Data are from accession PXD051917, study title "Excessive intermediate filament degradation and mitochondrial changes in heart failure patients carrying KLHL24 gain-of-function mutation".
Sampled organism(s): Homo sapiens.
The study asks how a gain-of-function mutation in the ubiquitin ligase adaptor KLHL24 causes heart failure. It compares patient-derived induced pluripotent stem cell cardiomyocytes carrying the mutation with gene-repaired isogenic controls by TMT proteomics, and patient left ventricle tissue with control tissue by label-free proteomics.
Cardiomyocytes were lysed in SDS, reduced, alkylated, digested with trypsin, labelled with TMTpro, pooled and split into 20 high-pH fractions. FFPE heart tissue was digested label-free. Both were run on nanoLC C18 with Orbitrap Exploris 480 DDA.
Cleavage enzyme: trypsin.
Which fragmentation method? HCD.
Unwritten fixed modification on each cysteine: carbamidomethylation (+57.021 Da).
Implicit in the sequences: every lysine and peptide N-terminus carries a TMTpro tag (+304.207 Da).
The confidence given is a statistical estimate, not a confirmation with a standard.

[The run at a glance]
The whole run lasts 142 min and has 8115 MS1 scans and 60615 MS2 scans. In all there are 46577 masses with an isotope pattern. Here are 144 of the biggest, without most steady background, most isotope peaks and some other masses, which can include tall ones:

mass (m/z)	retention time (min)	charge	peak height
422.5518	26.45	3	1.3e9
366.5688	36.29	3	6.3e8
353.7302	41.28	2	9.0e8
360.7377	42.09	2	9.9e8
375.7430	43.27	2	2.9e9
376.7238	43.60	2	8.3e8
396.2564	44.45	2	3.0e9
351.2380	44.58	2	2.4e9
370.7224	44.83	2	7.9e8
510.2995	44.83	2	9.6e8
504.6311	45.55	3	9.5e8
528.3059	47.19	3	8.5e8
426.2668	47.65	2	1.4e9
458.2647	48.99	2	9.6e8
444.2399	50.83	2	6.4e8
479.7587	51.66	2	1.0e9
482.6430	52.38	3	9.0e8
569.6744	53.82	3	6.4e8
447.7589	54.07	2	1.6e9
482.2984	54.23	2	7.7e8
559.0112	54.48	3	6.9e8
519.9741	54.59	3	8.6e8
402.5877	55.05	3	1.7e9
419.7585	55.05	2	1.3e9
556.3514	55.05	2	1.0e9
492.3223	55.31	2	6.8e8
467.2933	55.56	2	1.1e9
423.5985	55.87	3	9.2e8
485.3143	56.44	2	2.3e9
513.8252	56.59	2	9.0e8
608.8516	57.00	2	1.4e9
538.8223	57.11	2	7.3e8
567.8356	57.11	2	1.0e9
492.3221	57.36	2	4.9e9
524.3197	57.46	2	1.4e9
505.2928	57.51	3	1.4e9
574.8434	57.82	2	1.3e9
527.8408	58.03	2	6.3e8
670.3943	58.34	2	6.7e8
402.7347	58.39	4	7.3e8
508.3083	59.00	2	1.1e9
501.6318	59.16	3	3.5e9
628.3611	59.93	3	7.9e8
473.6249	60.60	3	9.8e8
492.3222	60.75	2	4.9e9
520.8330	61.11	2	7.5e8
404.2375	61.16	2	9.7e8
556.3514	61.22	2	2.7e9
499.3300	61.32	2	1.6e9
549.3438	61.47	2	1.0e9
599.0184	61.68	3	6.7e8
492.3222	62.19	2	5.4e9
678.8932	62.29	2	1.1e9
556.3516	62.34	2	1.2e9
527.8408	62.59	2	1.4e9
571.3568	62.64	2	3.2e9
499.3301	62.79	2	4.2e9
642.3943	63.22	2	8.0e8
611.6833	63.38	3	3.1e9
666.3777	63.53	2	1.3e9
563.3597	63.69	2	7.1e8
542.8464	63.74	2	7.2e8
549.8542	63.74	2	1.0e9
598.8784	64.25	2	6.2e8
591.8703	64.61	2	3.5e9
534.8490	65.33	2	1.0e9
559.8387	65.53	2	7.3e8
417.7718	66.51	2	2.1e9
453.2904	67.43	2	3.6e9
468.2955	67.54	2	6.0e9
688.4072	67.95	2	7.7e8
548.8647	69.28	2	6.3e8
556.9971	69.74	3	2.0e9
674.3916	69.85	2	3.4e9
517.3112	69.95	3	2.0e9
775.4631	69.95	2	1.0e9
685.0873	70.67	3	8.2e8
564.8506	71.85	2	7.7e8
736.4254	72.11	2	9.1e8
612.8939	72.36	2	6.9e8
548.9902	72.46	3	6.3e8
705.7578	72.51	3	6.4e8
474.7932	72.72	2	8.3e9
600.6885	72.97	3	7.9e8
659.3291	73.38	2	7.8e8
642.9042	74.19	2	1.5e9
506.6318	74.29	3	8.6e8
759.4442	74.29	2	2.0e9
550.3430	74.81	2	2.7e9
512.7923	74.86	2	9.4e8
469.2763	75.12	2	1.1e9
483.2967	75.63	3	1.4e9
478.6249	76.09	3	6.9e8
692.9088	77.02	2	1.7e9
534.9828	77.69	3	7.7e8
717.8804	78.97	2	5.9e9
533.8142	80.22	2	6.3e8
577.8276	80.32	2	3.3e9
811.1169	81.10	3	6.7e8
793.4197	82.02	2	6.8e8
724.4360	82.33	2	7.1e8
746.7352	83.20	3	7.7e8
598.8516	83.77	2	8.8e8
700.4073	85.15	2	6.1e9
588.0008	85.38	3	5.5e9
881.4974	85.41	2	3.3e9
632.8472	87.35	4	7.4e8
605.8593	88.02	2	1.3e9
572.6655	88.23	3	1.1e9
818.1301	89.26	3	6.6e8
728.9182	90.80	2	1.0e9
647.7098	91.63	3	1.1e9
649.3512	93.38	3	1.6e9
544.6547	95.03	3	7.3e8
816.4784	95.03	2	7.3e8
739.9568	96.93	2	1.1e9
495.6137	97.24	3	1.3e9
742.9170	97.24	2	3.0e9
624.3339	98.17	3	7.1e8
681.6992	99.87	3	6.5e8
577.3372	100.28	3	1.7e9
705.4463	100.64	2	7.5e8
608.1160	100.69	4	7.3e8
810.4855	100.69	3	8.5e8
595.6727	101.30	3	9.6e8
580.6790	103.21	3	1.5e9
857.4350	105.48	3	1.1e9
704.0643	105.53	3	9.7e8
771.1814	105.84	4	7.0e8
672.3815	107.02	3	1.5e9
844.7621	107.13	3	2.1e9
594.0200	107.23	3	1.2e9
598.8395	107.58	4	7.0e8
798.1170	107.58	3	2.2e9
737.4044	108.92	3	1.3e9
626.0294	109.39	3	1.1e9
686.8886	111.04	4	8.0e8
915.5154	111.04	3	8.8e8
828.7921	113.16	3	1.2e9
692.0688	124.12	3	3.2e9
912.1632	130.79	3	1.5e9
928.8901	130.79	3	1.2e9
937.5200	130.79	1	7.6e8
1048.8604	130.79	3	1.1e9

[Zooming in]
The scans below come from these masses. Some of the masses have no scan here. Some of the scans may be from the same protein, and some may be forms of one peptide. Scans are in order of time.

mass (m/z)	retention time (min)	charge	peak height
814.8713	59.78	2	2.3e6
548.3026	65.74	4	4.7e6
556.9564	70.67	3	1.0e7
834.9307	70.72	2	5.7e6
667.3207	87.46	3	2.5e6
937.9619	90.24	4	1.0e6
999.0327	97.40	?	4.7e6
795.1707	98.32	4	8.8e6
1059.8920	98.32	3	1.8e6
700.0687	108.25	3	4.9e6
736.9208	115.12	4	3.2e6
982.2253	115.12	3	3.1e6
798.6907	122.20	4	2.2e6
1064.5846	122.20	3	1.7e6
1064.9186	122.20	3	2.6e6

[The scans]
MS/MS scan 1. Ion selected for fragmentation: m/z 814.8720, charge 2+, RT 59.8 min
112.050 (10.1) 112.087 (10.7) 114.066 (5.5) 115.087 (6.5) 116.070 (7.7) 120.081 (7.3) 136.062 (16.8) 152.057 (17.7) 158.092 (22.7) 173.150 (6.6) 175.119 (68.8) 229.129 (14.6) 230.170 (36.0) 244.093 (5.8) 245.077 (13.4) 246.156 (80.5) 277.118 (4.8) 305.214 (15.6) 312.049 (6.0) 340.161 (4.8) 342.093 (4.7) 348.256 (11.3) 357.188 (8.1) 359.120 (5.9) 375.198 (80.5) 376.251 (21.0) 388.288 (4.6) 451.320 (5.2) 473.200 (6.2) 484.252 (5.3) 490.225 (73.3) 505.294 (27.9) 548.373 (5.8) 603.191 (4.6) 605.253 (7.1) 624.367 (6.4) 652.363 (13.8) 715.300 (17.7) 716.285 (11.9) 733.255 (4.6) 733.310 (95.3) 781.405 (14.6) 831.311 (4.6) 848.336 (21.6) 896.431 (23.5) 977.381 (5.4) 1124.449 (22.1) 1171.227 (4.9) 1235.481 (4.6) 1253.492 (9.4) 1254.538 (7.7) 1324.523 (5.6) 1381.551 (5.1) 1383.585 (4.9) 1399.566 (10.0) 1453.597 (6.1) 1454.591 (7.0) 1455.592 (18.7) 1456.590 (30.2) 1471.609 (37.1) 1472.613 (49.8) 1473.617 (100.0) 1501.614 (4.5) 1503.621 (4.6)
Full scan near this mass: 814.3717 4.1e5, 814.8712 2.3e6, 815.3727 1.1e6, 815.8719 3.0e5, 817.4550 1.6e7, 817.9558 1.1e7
Leading candidate: AEFEDQDDEAR
ID confidence: 99%
Source protein: Ribosome biogenesis protein BMS1 homolog (BMS1, Q14692)
Annotated peaks: 112.087 (imm(R-NH3)); 120.081 (imm(F)); 158.092 (y1-NH3+); 175.119 (y1+); 229.129 (y2-NH3+); 244.093 (int. DQ); 245.077 (int. ED); 246.156 (y2+); 277.118 (int. EF); 305.214 (tag ion); 348.256 (a1+); 357.188 (y3-H2O+); 359.120 (int. DQD); 375.198 (y3+); 376.251 (b1+); 473.200 (y4-NH3+); 490.225 (y4+); 505.294 (b2+); 605.253 (y5+); 624.367 (a3+); 652.363 (b3+); 715.300 (y6-H2O+); 716.285 (y6-NH3+); 733.310 (y6+); 781.405 (b4+); 831.311 (y7-NH3+); 848.336 (y7+); 896.431 (b5+); 977.381 (y8+); 1124.449 (y9+); 1235.481 (y10-H2O+); 1253.492 (y10+); 1254.538 (b8+); 1383.585 (b9+)

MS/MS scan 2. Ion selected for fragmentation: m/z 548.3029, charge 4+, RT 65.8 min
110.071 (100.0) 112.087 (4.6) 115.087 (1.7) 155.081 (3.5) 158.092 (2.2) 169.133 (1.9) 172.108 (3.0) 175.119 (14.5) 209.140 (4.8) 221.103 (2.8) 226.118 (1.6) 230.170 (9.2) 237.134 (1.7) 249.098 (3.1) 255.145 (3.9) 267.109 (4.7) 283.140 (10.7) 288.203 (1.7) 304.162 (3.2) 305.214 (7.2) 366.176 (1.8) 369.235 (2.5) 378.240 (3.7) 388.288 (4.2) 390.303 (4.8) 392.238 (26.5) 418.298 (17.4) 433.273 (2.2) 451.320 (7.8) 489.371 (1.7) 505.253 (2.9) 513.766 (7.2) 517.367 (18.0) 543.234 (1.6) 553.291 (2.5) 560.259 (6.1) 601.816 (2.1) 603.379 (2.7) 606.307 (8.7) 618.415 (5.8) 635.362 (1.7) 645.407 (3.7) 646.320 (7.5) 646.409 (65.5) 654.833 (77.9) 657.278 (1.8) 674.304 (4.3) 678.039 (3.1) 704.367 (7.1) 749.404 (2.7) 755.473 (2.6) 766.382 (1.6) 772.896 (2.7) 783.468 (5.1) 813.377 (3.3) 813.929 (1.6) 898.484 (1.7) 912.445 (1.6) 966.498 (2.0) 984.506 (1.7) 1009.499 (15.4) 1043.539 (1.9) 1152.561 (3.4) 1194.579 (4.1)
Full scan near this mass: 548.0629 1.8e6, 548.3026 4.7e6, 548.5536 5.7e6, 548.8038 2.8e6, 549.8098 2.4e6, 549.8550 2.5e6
Leading candidate: LVEHVPGQPVRNPQCR
ID confidence: 99%
Source protein: Laminin subunit alpha-2 (LAMA2, P24043)
Annotated peaks: 110.071 (imm(H)); 112.087 (imm(R-NH3)); 155.081 (int. PG); 158.092 (y1-NH3+); 175.119 (y1+); 209.140 (int. HV-CO); 226.118 (int. QP); 237.134 (int. HV); 249.098 (int. EH-H2O); 267.109 (int. EH); 283.140 (int. PGQ); 305.214 (tag ion); 366.176 (int. VEH); 390.303 (a1+); 392.238 (b4++); 418.298 (b1+); 489.371 (a2+); 505.253 (y8-NH3++); 513.766 (y8++); 517.367 (b2+); 543.234 (y4-NH3+); 560.259 (y4+); 606.307 (y10++); 618.415 (a3+); 635.362 (int. PGQPVR); 646.320 (y11-NH3++); 646.409 (b3+); 654.833 (y11++); 657.278 (y5-NH3+); 674.304 (y5+); 704.367 (y12++); 755.473 (a4+); 772.896 (y13++); 783.468 (b4+); 813.377 (y6-NH3+); 912.445 (y7-NH3+); 1009.499 (y8-NH3+); 1194.579 (y10-NH3+)

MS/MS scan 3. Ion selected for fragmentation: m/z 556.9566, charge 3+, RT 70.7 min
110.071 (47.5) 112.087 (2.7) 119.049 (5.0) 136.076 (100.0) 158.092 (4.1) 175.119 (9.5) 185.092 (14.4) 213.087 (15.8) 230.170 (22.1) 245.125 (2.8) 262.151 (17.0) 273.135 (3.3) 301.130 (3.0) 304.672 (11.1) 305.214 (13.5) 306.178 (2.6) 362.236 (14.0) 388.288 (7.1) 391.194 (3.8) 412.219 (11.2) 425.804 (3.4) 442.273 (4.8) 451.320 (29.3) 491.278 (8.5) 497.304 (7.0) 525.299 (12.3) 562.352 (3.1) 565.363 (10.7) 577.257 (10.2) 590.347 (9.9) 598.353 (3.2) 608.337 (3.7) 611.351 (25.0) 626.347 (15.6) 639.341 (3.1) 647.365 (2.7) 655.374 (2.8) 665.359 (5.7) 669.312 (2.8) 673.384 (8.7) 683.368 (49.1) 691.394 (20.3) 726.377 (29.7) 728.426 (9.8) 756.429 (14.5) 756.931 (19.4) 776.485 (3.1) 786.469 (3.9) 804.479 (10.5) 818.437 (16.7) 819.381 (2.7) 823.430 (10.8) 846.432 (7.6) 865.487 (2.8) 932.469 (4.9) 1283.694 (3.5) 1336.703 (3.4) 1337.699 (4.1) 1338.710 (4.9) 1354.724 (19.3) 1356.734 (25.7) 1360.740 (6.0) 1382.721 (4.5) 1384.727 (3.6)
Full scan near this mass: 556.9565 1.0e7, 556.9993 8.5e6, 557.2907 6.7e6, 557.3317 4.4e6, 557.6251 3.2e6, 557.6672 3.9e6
Leading candidate: GYTGYPDCK
ID confidence: 99%
Source protein: Laminin subunit alpha-2 (LAMA2, P24043)
Annotated peaks: 136.076 (imm(Y)); 185.092 (int. PD-CO); 213.087 (int. PD); 305.214 (tag ion); 306.178 (y2++); 362.236 (b1+); 412.219 (y4++); 451.320 (y1+); 497.304 (a2+); 525.299 (b2+); 598.353 (a3+); 608.337 (b3-H2O+); 611.351 (y2+); 626.347 (b3+); 655.374 (a4+); 665.359 (b4-H2O+); 683.368 (b4+); 726.377 (y3+); 818.437 (a5+); 823.430 (y4+); 846.432 (b5+)
Another precursor seems to contribute: KLLEGEESR (3+, m/z 557.00): 175.119 (y1+); 262.151 (y2+); 391.194 (y3+); 577.257 (y5+); 819.381 (y7+); 932.469 (y8+)

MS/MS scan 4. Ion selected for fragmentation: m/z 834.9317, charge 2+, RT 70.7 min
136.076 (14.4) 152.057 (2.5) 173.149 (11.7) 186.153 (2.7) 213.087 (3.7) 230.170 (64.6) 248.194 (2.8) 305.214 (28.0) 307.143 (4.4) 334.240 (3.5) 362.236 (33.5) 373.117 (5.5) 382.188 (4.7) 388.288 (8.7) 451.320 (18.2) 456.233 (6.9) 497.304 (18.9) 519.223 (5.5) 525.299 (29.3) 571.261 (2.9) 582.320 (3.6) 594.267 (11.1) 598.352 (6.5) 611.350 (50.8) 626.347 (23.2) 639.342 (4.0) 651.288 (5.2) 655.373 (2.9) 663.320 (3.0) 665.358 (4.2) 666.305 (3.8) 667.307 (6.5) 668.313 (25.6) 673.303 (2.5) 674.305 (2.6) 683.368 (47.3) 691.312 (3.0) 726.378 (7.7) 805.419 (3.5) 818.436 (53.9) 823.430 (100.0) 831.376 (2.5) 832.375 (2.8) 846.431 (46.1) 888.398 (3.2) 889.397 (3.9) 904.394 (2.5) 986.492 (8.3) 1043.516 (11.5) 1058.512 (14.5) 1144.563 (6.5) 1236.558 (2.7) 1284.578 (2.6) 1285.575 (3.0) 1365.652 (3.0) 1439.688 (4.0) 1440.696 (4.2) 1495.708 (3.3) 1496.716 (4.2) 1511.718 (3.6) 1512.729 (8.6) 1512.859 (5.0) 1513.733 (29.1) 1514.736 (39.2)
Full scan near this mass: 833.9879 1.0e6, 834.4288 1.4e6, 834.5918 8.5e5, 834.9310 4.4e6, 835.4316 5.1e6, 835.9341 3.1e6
The same neutral mass as scan 3, in a different charge state and at about the same time. The peaks in common include that scan's b2+, b3+, b4+, b5+, y1+, y2+, y3+ and y4+.
Leading candidate: GYTGYPDCK
ID confidence: 99%
Source protein: Laminin subunit alpha-2 (LAMA2, P24043)
Annotated peaks: 136.076 (imm(Y)); 213.087 (int. PD); 305.214 (tag ion); 334.240 (a1+); 362.236 (b1+); 373.117 (int. PDC); 451.320 (y1+); 497.304 (a2+); 525.299 (b2+); 598.352 (a3+); 611.350 (y2+); 626.347 (b3+); 655.373 (a4+); 665.358 (b4-H2O+); 683.368 (b4+); 726.378 (y3+); 805.419 (y4-H2O+); 818.436 (a5+); 823.430 (y4+); 846.431 (b5+); 986.492 (y5+); 1043.516 (y6+); 1058.512 (b7+); 1144.563 (y7+)

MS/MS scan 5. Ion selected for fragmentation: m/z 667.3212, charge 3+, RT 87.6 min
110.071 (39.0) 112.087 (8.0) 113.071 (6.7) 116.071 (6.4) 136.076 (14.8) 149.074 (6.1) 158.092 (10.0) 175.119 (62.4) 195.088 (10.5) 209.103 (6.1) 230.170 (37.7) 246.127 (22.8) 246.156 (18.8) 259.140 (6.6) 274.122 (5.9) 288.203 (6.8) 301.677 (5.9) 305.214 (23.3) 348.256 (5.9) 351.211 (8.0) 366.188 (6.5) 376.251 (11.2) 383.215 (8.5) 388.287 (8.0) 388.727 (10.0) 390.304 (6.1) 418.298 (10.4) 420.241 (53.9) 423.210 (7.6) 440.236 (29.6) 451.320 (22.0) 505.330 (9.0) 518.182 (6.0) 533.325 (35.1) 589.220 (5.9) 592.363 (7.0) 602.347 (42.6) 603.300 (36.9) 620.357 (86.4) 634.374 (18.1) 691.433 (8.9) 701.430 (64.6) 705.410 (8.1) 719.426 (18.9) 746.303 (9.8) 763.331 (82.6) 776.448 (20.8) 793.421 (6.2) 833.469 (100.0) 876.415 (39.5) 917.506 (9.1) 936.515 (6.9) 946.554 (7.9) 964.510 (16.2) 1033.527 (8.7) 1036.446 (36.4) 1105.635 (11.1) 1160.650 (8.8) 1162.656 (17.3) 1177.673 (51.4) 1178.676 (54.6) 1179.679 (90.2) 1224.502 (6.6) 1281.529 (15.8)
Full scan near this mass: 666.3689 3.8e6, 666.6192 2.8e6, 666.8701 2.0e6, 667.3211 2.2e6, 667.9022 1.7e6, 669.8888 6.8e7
Leading candidate: DISVGGMCICYGHAR
ID confidence: 99%
Source protein: Laminin subunit alpha-2 (LAMA2, P24043)
Annotated peaks: 110.071 (imm(H)); 112.087 (imm(R-NH3)); 136.076 (imm(Y)); 158.092 (y1-NH3+); 175.119 (y1+); 195.088 (int. GH); 209.103 (int. HA); 246.127 (int. CI-CO); 246.156 (y2+); 274.122 (int. CI); 305.214 (tag ion); 366.188 (y3-NH3+); 383.215 (y3+); 420.241 (b1+); 423.210 (y4-NH3+); 440.236 (y4+); 505.330 (a2+); 518.182 (int. CYGH); 533.325 (b2+); 592.363 (a3+); 602.347 (b3-H2O+); 603.300 (y5+); 620.357 (b3+); 691.433 (a4+); 719.426 (b4+); 746.303 (y6-NH3+); 763.331 (y6+); 776.448 (b5+); 833.469 (b6+); 876.415 (y7+); 936.515 (a7+); 964.510 (b7+); 1036.446 (y8+); 1224.502 (y10+); 1281.529 (y11+)
Another precursor seems to contribute: LTDAQILTR (2+, m/z 667.90): 634.374 (b3+); 701.430 (y6+); 705.410 (b4+); 917.506 (y8+); 946.554 (b6+)

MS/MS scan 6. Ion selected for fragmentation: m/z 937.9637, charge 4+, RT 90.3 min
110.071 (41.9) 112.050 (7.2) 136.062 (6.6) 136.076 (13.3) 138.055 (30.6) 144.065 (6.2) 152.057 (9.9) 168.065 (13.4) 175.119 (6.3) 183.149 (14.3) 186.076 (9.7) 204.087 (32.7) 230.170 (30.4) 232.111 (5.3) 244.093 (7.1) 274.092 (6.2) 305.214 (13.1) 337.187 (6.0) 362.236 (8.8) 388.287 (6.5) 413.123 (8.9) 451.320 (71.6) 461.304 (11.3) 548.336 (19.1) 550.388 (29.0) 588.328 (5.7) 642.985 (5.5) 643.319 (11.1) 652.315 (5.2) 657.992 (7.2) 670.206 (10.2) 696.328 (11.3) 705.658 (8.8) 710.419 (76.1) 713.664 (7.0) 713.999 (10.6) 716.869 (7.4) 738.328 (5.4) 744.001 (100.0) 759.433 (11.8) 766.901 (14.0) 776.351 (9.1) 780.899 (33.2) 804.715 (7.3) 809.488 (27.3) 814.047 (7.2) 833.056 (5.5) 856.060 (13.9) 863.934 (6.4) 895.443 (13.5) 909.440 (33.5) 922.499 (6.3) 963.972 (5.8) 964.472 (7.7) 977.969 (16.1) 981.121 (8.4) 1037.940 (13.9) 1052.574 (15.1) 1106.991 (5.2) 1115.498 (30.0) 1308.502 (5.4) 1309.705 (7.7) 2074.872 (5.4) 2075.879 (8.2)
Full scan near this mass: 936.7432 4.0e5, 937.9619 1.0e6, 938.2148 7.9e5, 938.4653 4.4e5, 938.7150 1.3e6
Leading candidate: GVSPNYPRPCQPCHCDPIGSLNEVCVK
ID confidence: 99%
Source protein: Laminin subunit alpha-2 (LAMA2, P24043)
Annotated peaks: 110.071 (imm(H)); 136.076 (imm(Y)); 244.093 (int. NE); 305.214 (tag ion); 362.236 (b1+); 413.123 (int. HCD); 451.320 (y1+); 461.304 (b2+); 548.336 (b3+); 550.388 (y2+); 588.328 (b8++); 652.315 (b14+++); 670.206 (int. PCHCD); 705.658 (b15+++); 710.419 (y3+); 716.869 (b10++); 744.001 (b16+++); 759.433 (b5+); 776.351 (b17+++); 780.899 (b11++); 809.488 (y4+); 814.047 (b18+++); 833.056 (b19+++); 909.440 (b13++); 922.499 (b6+); 977.969 (b14++); 1052.574 (y6+); 1106.991 (b16-NH3++); 1115.498 (b16++); 1309.705 (y9+)

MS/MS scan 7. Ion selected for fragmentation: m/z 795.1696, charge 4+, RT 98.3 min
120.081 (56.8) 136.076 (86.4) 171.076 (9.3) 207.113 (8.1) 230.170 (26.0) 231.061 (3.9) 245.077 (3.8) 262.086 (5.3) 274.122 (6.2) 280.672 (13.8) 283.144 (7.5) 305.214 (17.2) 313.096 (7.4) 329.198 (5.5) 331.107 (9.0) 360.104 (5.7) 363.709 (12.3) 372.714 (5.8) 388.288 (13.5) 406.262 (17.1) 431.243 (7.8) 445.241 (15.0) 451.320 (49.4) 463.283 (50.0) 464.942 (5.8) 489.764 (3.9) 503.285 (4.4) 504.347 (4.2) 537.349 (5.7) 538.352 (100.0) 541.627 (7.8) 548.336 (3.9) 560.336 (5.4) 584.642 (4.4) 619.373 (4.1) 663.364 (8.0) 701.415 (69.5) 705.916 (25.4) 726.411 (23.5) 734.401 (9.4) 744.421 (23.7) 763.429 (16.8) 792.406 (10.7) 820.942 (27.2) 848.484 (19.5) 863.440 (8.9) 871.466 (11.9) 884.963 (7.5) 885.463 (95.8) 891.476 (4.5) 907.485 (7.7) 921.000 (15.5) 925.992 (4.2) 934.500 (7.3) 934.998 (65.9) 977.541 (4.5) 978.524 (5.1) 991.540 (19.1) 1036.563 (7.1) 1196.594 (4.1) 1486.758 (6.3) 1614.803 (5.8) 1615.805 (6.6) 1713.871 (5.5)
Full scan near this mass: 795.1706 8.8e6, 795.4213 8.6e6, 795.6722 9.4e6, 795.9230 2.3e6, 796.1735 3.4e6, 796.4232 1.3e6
Leading candidate: TGPPSYAKDDEVICTSFYSK
ID confidence: 99%
Source protein: Laminin subunit alpha-2 (LAMA2, P24043)
Annotated peaks: 120.081 (imm(F)); 136.076 (imm(Y)); 231.061 (int. DD); 245.077 (int. DE); 262.086 (int. CT); 274.122 (int. IC); 305.214 (tag ion); 360.104 (int. DDE); 406.262 (b1+); 451.320 (y1+); 463.283 (b2+); 504.347 (int. AK); 538.352 (y2+); 548.336 (int. KD); 560.336 (b3+); 619.373 (int. AKD); 663.364 (int. KDD); 701.415 (y3+); 705.916 (b8++); 726.411 (b5-H2O+); 734.401 (int. AKDD); 744.421 (b5+); 763.429 (b9++); 792.406 (int. KDDE); 820.942 (b10++); 848.484 (y4+); 885.463 (b11++); 907.485 (b6+); 925.992 (b12-H2O++); 934.998 (b12++); 978.524 (b7+); 991.540 (b13++); 1036.563 (y6+); 1196.594 (y7+)

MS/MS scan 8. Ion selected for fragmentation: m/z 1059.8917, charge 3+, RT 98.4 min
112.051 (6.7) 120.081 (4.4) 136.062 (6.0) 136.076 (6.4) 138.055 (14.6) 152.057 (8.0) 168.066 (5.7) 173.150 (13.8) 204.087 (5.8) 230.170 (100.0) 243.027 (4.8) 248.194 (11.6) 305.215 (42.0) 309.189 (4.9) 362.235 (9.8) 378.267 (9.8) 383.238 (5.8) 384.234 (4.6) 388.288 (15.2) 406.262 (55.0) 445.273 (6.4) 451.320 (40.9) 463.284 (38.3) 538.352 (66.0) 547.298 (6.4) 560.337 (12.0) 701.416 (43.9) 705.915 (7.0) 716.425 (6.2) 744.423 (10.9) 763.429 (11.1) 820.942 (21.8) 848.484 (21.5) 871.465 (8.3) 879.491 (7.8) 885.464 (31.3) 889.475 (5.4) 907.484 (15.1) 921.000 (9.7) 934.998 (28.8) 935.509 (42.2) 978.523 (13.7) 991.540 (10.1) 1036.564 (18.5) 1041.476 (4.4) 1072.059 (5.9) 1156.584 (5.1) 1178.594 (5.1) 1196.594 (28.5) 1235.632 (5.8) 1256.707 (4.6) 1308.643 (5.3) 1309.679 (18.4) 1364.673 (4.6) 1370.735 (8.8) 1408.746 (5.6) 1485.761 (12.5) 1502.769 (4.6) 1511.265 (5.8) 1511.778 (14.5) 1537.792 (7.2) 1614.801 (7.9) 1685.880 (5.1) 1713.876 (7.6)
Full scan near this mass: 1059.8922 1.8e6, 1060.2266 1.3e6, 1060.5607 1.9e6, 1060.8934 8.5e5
The same neutral mass as scan 7, in a different charge state and at about the same time. The peaks in common include scan 7's b12++, b13++, y1+, y2+, y3+, y4+, y6+ and y7+.
Leading candidate: TGPPSYAKDDEVICTSFYSK
ID confidence: 99%
Source protein: Laminin subunit alpha-2 (LAMA2, P24043)
Annotated peaks: 120.081 (imm(F)); 136.076 (imm(Y)); 305.215 (tag ion); 378.267 (a1+); 406.262 (b1+); 445.273 (b2-H2O+); 451.320 (y1+); 463.284 (b2+); 538.352 (y2+); 560.337 (b3+); 701.416 (y3+); 705.915 (b8++); 716.425 (a5+); 744.423 (b5+); 763.429 (b9++); 820.942 (b10++); 848.484 (y4+); 879.491 (a6+); 885.464 (b11++); 889.475 (b6-H2O+); 907.484 (b6+); 934.998 (b12++); 935.509 (y5+); 978.523 (b7+); 991.540 (b13++); 1036.564 (y6+); 1156.584 (b16-H2O++); 1178.594 (y7-H2O+); 1196.594 (y7+); 1309.679 (y8+); 1408.746 (y9+); 1537.792 (y10+)

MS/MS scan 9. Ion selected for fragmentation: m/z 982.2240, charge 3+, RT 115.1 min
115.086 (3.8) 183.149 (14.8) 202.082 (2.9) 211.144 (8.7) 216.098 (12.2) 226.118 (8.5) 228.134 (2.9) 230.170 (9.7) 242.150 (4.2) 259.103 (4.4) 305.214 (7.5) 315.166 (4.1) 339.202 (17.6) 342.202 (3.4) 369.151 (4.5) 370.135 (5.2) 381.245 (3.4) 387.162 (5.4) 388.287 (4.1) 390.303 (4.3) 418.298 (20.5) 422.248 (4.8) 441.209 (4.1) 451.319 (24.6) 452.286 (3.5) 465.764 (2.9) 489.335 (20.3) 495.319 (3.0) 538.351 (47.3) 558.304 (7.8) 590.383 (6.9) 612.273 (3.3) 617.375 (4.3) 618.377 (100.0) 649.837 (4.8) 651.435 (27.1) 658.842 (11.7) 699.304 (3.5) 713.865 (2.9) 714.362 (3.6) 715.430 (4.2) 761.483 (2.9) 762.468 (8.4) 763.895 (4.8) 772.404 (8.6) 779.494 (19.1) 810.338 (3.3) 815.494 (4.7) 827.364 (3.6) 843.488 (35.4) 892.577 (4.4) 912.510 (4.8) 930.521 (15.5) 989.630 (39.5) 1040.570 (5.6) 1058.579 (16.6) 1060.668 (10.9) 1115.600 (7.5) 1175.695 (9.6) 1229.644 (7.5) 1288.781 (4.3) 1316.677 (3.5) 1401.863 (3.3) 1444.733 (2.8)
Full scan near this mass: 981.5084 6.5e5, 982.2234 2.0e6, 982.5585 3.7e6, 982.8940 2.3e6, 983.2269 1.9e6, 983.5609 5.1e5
Leading candidate: LAEPQSQGNSQVLLDAPIQLSK
ID confidence: 99%
Source protein: ATP-binding cassette sub-family F member 3 (ABCF3, Q9NUQ8)
Annotated peaks: 183.149 (int. PI-CO); 202.082 (int. NS); 211.144 (int. PI); 216.098 (int. QS); 226.118 (int. PQ); 228.134 (int. QV); 242.150 (int. IQ); 259.103 (int. GNS); 305.214 (tag ion); 315.166 (int. SQV); 339.202 (int. PIQ); 342.202 (int. LLD); 381.245 (y4-H2O++); 387.162 (int. SQGN); 390.303 (a1+); 418.298 (b1+); 441.209 (int. PQSQ); 451.319 (y1+); 452.286 (int. PIQL); 489.335 (b2+); 495.319 (y6++); 538.351 (y2+); 590.383 (a3+); 612.273 (int. PQSQGN); 618.377 (b3+); 651.435 (y3+); 715.430 (b4+); 761.483 (y4-H2O+); 762.468 (y4-NH3+); 779.494 (y4+); 815.494 (a5+); 843.488 (b5+); 892.577 (y5+); 912.510 (b6-H2O+); 930.521 (b6+); 989.630 (y6+); 1040.570 (b7-H2O+); 1058.579 (b7+); 1060.668 (y7+); 1115.600 (b8+); 1175.695 (y8+); 1229.644 (b9+); 1288.781 (y9+); 1316.677 (b10+); 1401.863 (y10+); 1444.733 (b11+)

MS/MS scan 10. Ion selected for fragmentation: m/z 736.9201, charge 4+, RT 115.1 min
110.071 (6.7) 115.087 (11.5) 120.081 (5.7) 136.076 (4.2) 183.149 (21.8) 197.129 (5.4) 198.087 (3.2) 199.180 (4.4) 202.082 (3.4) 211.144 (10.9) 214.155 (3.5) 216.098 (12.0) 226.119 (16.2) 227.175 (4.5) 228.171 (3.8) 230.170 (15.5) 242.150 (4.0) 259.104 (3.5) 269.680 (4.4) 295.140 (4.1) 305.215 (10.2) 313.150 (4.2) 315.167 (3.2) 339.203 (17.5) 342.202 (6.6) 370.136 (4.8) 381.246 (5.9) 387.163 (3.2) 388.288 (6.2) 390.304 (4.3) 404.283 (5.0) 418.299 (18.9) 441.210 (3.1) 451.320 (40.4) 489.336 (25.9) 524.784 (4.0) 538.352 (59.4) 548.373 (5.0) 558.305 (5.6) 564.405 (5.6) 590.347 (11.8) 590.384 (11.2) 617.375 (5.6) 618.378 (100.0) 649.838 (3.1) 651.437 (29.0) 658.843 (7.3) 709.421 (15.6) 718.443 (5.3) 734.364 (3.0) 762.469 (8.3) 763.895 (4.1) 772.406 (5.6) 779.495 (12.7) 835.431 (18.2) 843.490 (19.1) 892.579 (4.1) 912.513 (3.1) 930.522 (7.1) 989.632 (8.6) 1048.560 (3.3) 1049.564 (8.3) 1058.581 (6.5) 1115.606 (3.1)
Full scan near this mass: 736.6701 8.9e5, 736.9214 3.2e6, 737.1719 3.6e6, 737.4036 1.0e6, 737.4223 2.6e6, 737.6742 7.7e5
Same neutral mass as scan 9, at another charge and at about the same time. The peaks in common include scan 9's b7+, b8+, y1+, y2+, y3+, y4+, y5+ and y6+.
Leading candidate: LAEPQSQGNSQVLLDAPIQLSK
ID confidence: 99%
Source protein: ATP-binding cassette sub-family F member 3 (ABCF3, Q9NUQ8)
Annotated peaks: 183.149 (int. PI-CO); 198.087 (int. QS-H2O); 199.180 (int. LL-CO); 202.082 (int. NS); 211.144 (int. PI); 214.155 (int. IQ-CO); 216.098 (int. QS); 226.119 (int. PQ); 227.175 (int. LL); 242.150 (int. IQ); 259.104 (int. GNS); 269.680 (y2++); 295.140 (int. PQS-H2O); 305.215 (tag ion); 313.150 (int. PQS); 315.167 (int. SQV); 339.203 (int. PIQ); 342.202 (int. LLD); 381.246 (y4-H2O++); 387.163 (int. SQGN); 390.304 (a1+); 418.299 (b1+); 441.210 (int. PQSQ); 451.320 (y1+); 489.336 (b2+); 538.352 (y2+); 590.384 (a3+); 618.378 (b3+); 651.437 (y3+); 762.469 (y4-NH3+); 779.495 (y4+); 843.490 (b5+); 892.579 (y5+); 912.513 (b6-H2O+); 930.522 (b6+); 989.632 (y6+); 1058.581 (b7+); 1115.606 (b8+)
Another precursor seems to contribute: LATQSNEITIPVTFESR (3+, m/z 737.40): 718.443 (b4+); 835.431 (y7+); 1048.560 (b7+); 1049.564 (y9+)

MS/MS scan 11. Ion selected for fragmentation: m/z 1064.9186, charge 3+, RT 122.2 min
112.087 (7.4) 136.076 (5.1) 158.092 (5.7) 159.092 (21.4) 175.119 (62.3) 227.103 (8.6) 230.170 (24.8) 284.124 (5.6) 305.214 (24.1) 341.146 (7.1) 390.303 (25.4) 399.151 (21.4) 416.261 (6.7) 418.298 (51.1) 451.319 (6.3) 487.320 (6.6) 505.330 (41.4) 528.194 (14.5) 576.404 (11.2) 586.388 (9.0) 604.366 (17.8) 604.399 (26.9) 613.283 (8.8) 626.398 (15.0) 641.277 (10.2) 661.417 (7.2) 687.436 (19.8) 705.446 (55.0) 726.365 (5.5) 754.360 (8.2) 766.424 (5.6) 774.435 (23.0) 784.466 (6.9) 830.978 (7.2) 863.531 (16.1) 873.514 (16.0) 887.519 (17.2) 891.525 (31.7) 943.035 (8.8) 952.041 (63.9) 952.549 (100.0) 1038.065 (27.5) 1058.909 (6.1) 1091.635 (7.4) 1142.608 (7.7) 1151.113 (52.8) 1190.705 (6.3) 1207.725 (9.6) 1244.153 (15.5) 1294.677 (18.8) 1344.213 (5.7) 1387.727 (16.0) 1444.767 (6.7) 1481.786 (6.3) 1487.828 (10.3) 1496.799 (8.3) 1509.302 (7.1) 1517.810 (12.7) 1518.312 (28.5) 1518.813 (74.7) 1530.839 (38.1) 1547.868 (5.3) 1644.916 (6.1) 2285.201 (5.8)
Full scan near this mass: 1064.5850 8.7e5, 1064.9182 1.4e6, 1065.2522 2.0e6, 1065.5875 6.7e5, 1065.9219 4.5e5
Leading candidate: LSVTWPEGDELLPNEVRPAGTPIGALR isolated at M+1
ID confidence: 99%
Source protein: Structural maintenance of chromosomes flexible hinge domain-containing protein 1 (SMCHD1, A6NHR9)
Annotated peaks: 112.087 (imm(R-NH3)); 158.092 (y1-NH3+); 159.092 (imm(W)); 175.119 (y1+); 227.103 (int. PE); 284.124 (int. PEG); 305.214 (tag ion); 341.146 (int. PNE); 390.303 (a1+); 399.151 (int. PEGD); 416.261 (y4+); 418.298 (b1+); 487.320 (b2-H2O+); 505.330 (b2+); 528.194 (int. PEGDE); 576.404 (a3+); 586.388 (b3-H2O+); 604.366 (y12++); 604.399 (b3+); 626.398 (y6+); 641.277 (int. PEGDEL); 687.436 (b4-H2O+); 705.446 (b4+); 774.435 (y15++); 784.466 (y8+); 830.978 (y16++); 863.531 (a5+); 873.514 (b5-H2O+); 887.519 (y17++); 891.525 (b5+); 943.035 (y18-H2O++); 952.041 (y18++); 952.549 (y10+); 1038.065 (y20++); 1058.909 (p-NH3+++); 1091.635 (y11-NH3+); 1142.608 (y22-NH3++); 1151.113 (y22++); 1190.705 (y12-NH3+); 1207.725 (y12+); 1244.153 (y23++); 1294.677 (y24++); 1344.213 (y25++); 1387.727 (y26++); 1530.839 (y15-NH3+); 1547.868 (y15+)

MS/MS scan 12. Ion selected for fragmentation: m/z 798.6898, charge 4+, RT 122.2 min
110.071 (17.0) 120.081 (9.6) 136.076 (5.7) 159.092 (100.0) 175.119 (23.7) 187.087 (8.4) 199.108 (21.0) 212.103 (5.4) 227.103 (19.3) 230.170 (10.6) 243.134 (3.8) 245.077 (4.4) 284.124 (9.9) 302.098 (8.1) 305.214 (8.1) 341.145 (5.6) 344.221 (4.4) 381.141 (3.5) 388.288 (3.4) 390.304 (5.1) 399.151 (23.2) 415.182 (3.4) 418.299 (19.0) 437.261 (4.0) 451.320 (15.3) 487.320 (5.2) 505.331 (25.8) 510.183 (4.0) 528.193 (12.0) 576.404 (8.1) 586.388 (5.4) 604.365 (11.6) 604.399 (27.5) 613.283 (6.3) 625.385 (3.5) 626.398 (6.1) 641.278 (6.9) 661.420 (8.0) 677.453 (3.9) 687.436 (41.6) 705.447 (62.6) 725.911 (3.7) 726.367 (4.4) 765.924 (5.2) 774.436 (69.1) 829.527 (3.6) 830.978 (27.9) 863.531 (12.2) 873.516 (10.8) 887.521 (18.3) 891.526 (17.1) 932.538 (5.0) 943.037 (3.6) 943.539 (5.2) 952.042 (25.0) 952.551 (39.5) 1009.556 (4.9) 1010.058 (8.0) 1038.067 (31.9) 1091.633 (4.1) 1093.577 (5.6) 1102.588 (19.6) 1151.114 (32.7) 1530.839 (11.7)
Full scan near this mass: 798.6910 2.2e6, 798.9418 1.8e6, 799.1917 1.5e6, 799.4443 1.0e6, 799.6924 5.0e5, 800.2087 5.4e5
Leading candidate: LSVTWPEGDELLPNEVRPAGTPIGALR
ID confidence: 99%
Source protein: Structural maintenance of chromosomes flexible hinge domain-containing protein 1 (SMCHD1, A6NHR9)
Annotated peaks: 159.092 (imm(W)); 175.119 (y1+); 199.108 (int. TP); 212.103 (int. PN); 227.103 (int. PE); 243.134 (int. EL); 245.077 (int. DE); 284.124 (int. PEG); 302.098 (int. EGD); 305.214 (tag ion); 341.145 (int. PNE); 390.304 (a1+); 399.151 (int. PEGD); 415.182 (int. GDEL); 418.299 (b1+); 487.320 (b2-H2O+); 505.331 (b2+); 528.193 (int. PEGDE); 576.404 (a3+); 586.388 (b3-H2O+); 604.365 (y12++); 604.399 (b3+); 626.398 (y6+); 641.278 (int. PEGDEL); 677.453 (a4+); 687.436 (b4-H2O+); 705.447 (b4+); 725.911 (y14++); 765.924 (y15-NH3++); 774.436 (y15++); 830.978 (y16++); 863.531 (a5+); 873.516 (b5-H2O+); 887.521 (y17++); 891.526 (b5+); 943.037 (y18-H2O++); 943.539 (y18-H2O++ isotope); 952.042 (y18++); 952.551 (y10+); 1009.556 (y19++); 1010.058 (y19++ isotope); 1038.067 (y20++); 1091.633 (y11-NH3+); 1093.577 (y21-H2O++); 1102.588 (y21++); 1151.114 (y22++); 1530.839 (y15-NH3+)

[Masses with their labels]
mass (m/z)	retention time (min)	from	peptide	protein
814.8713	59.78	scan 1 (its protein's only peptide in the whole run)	AEFEDQDDEAR	BMS1 (rests on one peptide)
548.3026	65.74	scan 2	LVEHVPGQPVRNPQCR	LAMA2
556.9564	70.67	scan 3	GYTGYPDCK	LAMA2
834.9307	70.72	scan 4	GYTGYPDCK	LAMA2
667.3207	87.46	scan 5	DISVGGMCICYGHAR	LAMA2
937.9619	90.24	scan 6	GVSPNYPRPCQPCHCDPIGSLNEVCVK	LAMA2
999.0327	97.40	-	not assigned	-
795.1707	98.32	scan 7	TGPPSYAKDDEVICTSFYSK	LAMA2
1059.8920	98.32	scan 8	TGPPSYAKDDEVICTSFYSK	LAMA2
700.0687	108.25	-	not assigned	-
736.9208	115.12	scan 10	LAEPQSQGNSQVLLDAPIQLSK	ABCF3
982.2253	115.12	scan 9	LAEPQSQGNSQVLLDAPIQLSK	ABCF3
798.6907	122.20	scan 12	LSVTWPEGDELLPNEVRPAGTPIGALR	SMCHD1
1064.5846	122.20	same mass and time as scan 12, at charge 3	LSVTWPEGDELLPNEVRPAGTPIGALR	SMCHD1
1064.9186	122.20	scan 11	LSVTWPEGDELLPNEVRPAGTPIGALR isolated at M+1	SMCHD1

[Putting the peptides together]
- Scans 2, 3, 4, 5, 6, 7 and 8: 5 peptides of Laminin subunit alpha-2 (LAMA2, P24043). These scans cover residues 69-84, 186-205, 280-294, 402-428 and 459-467 of its 3122 residues.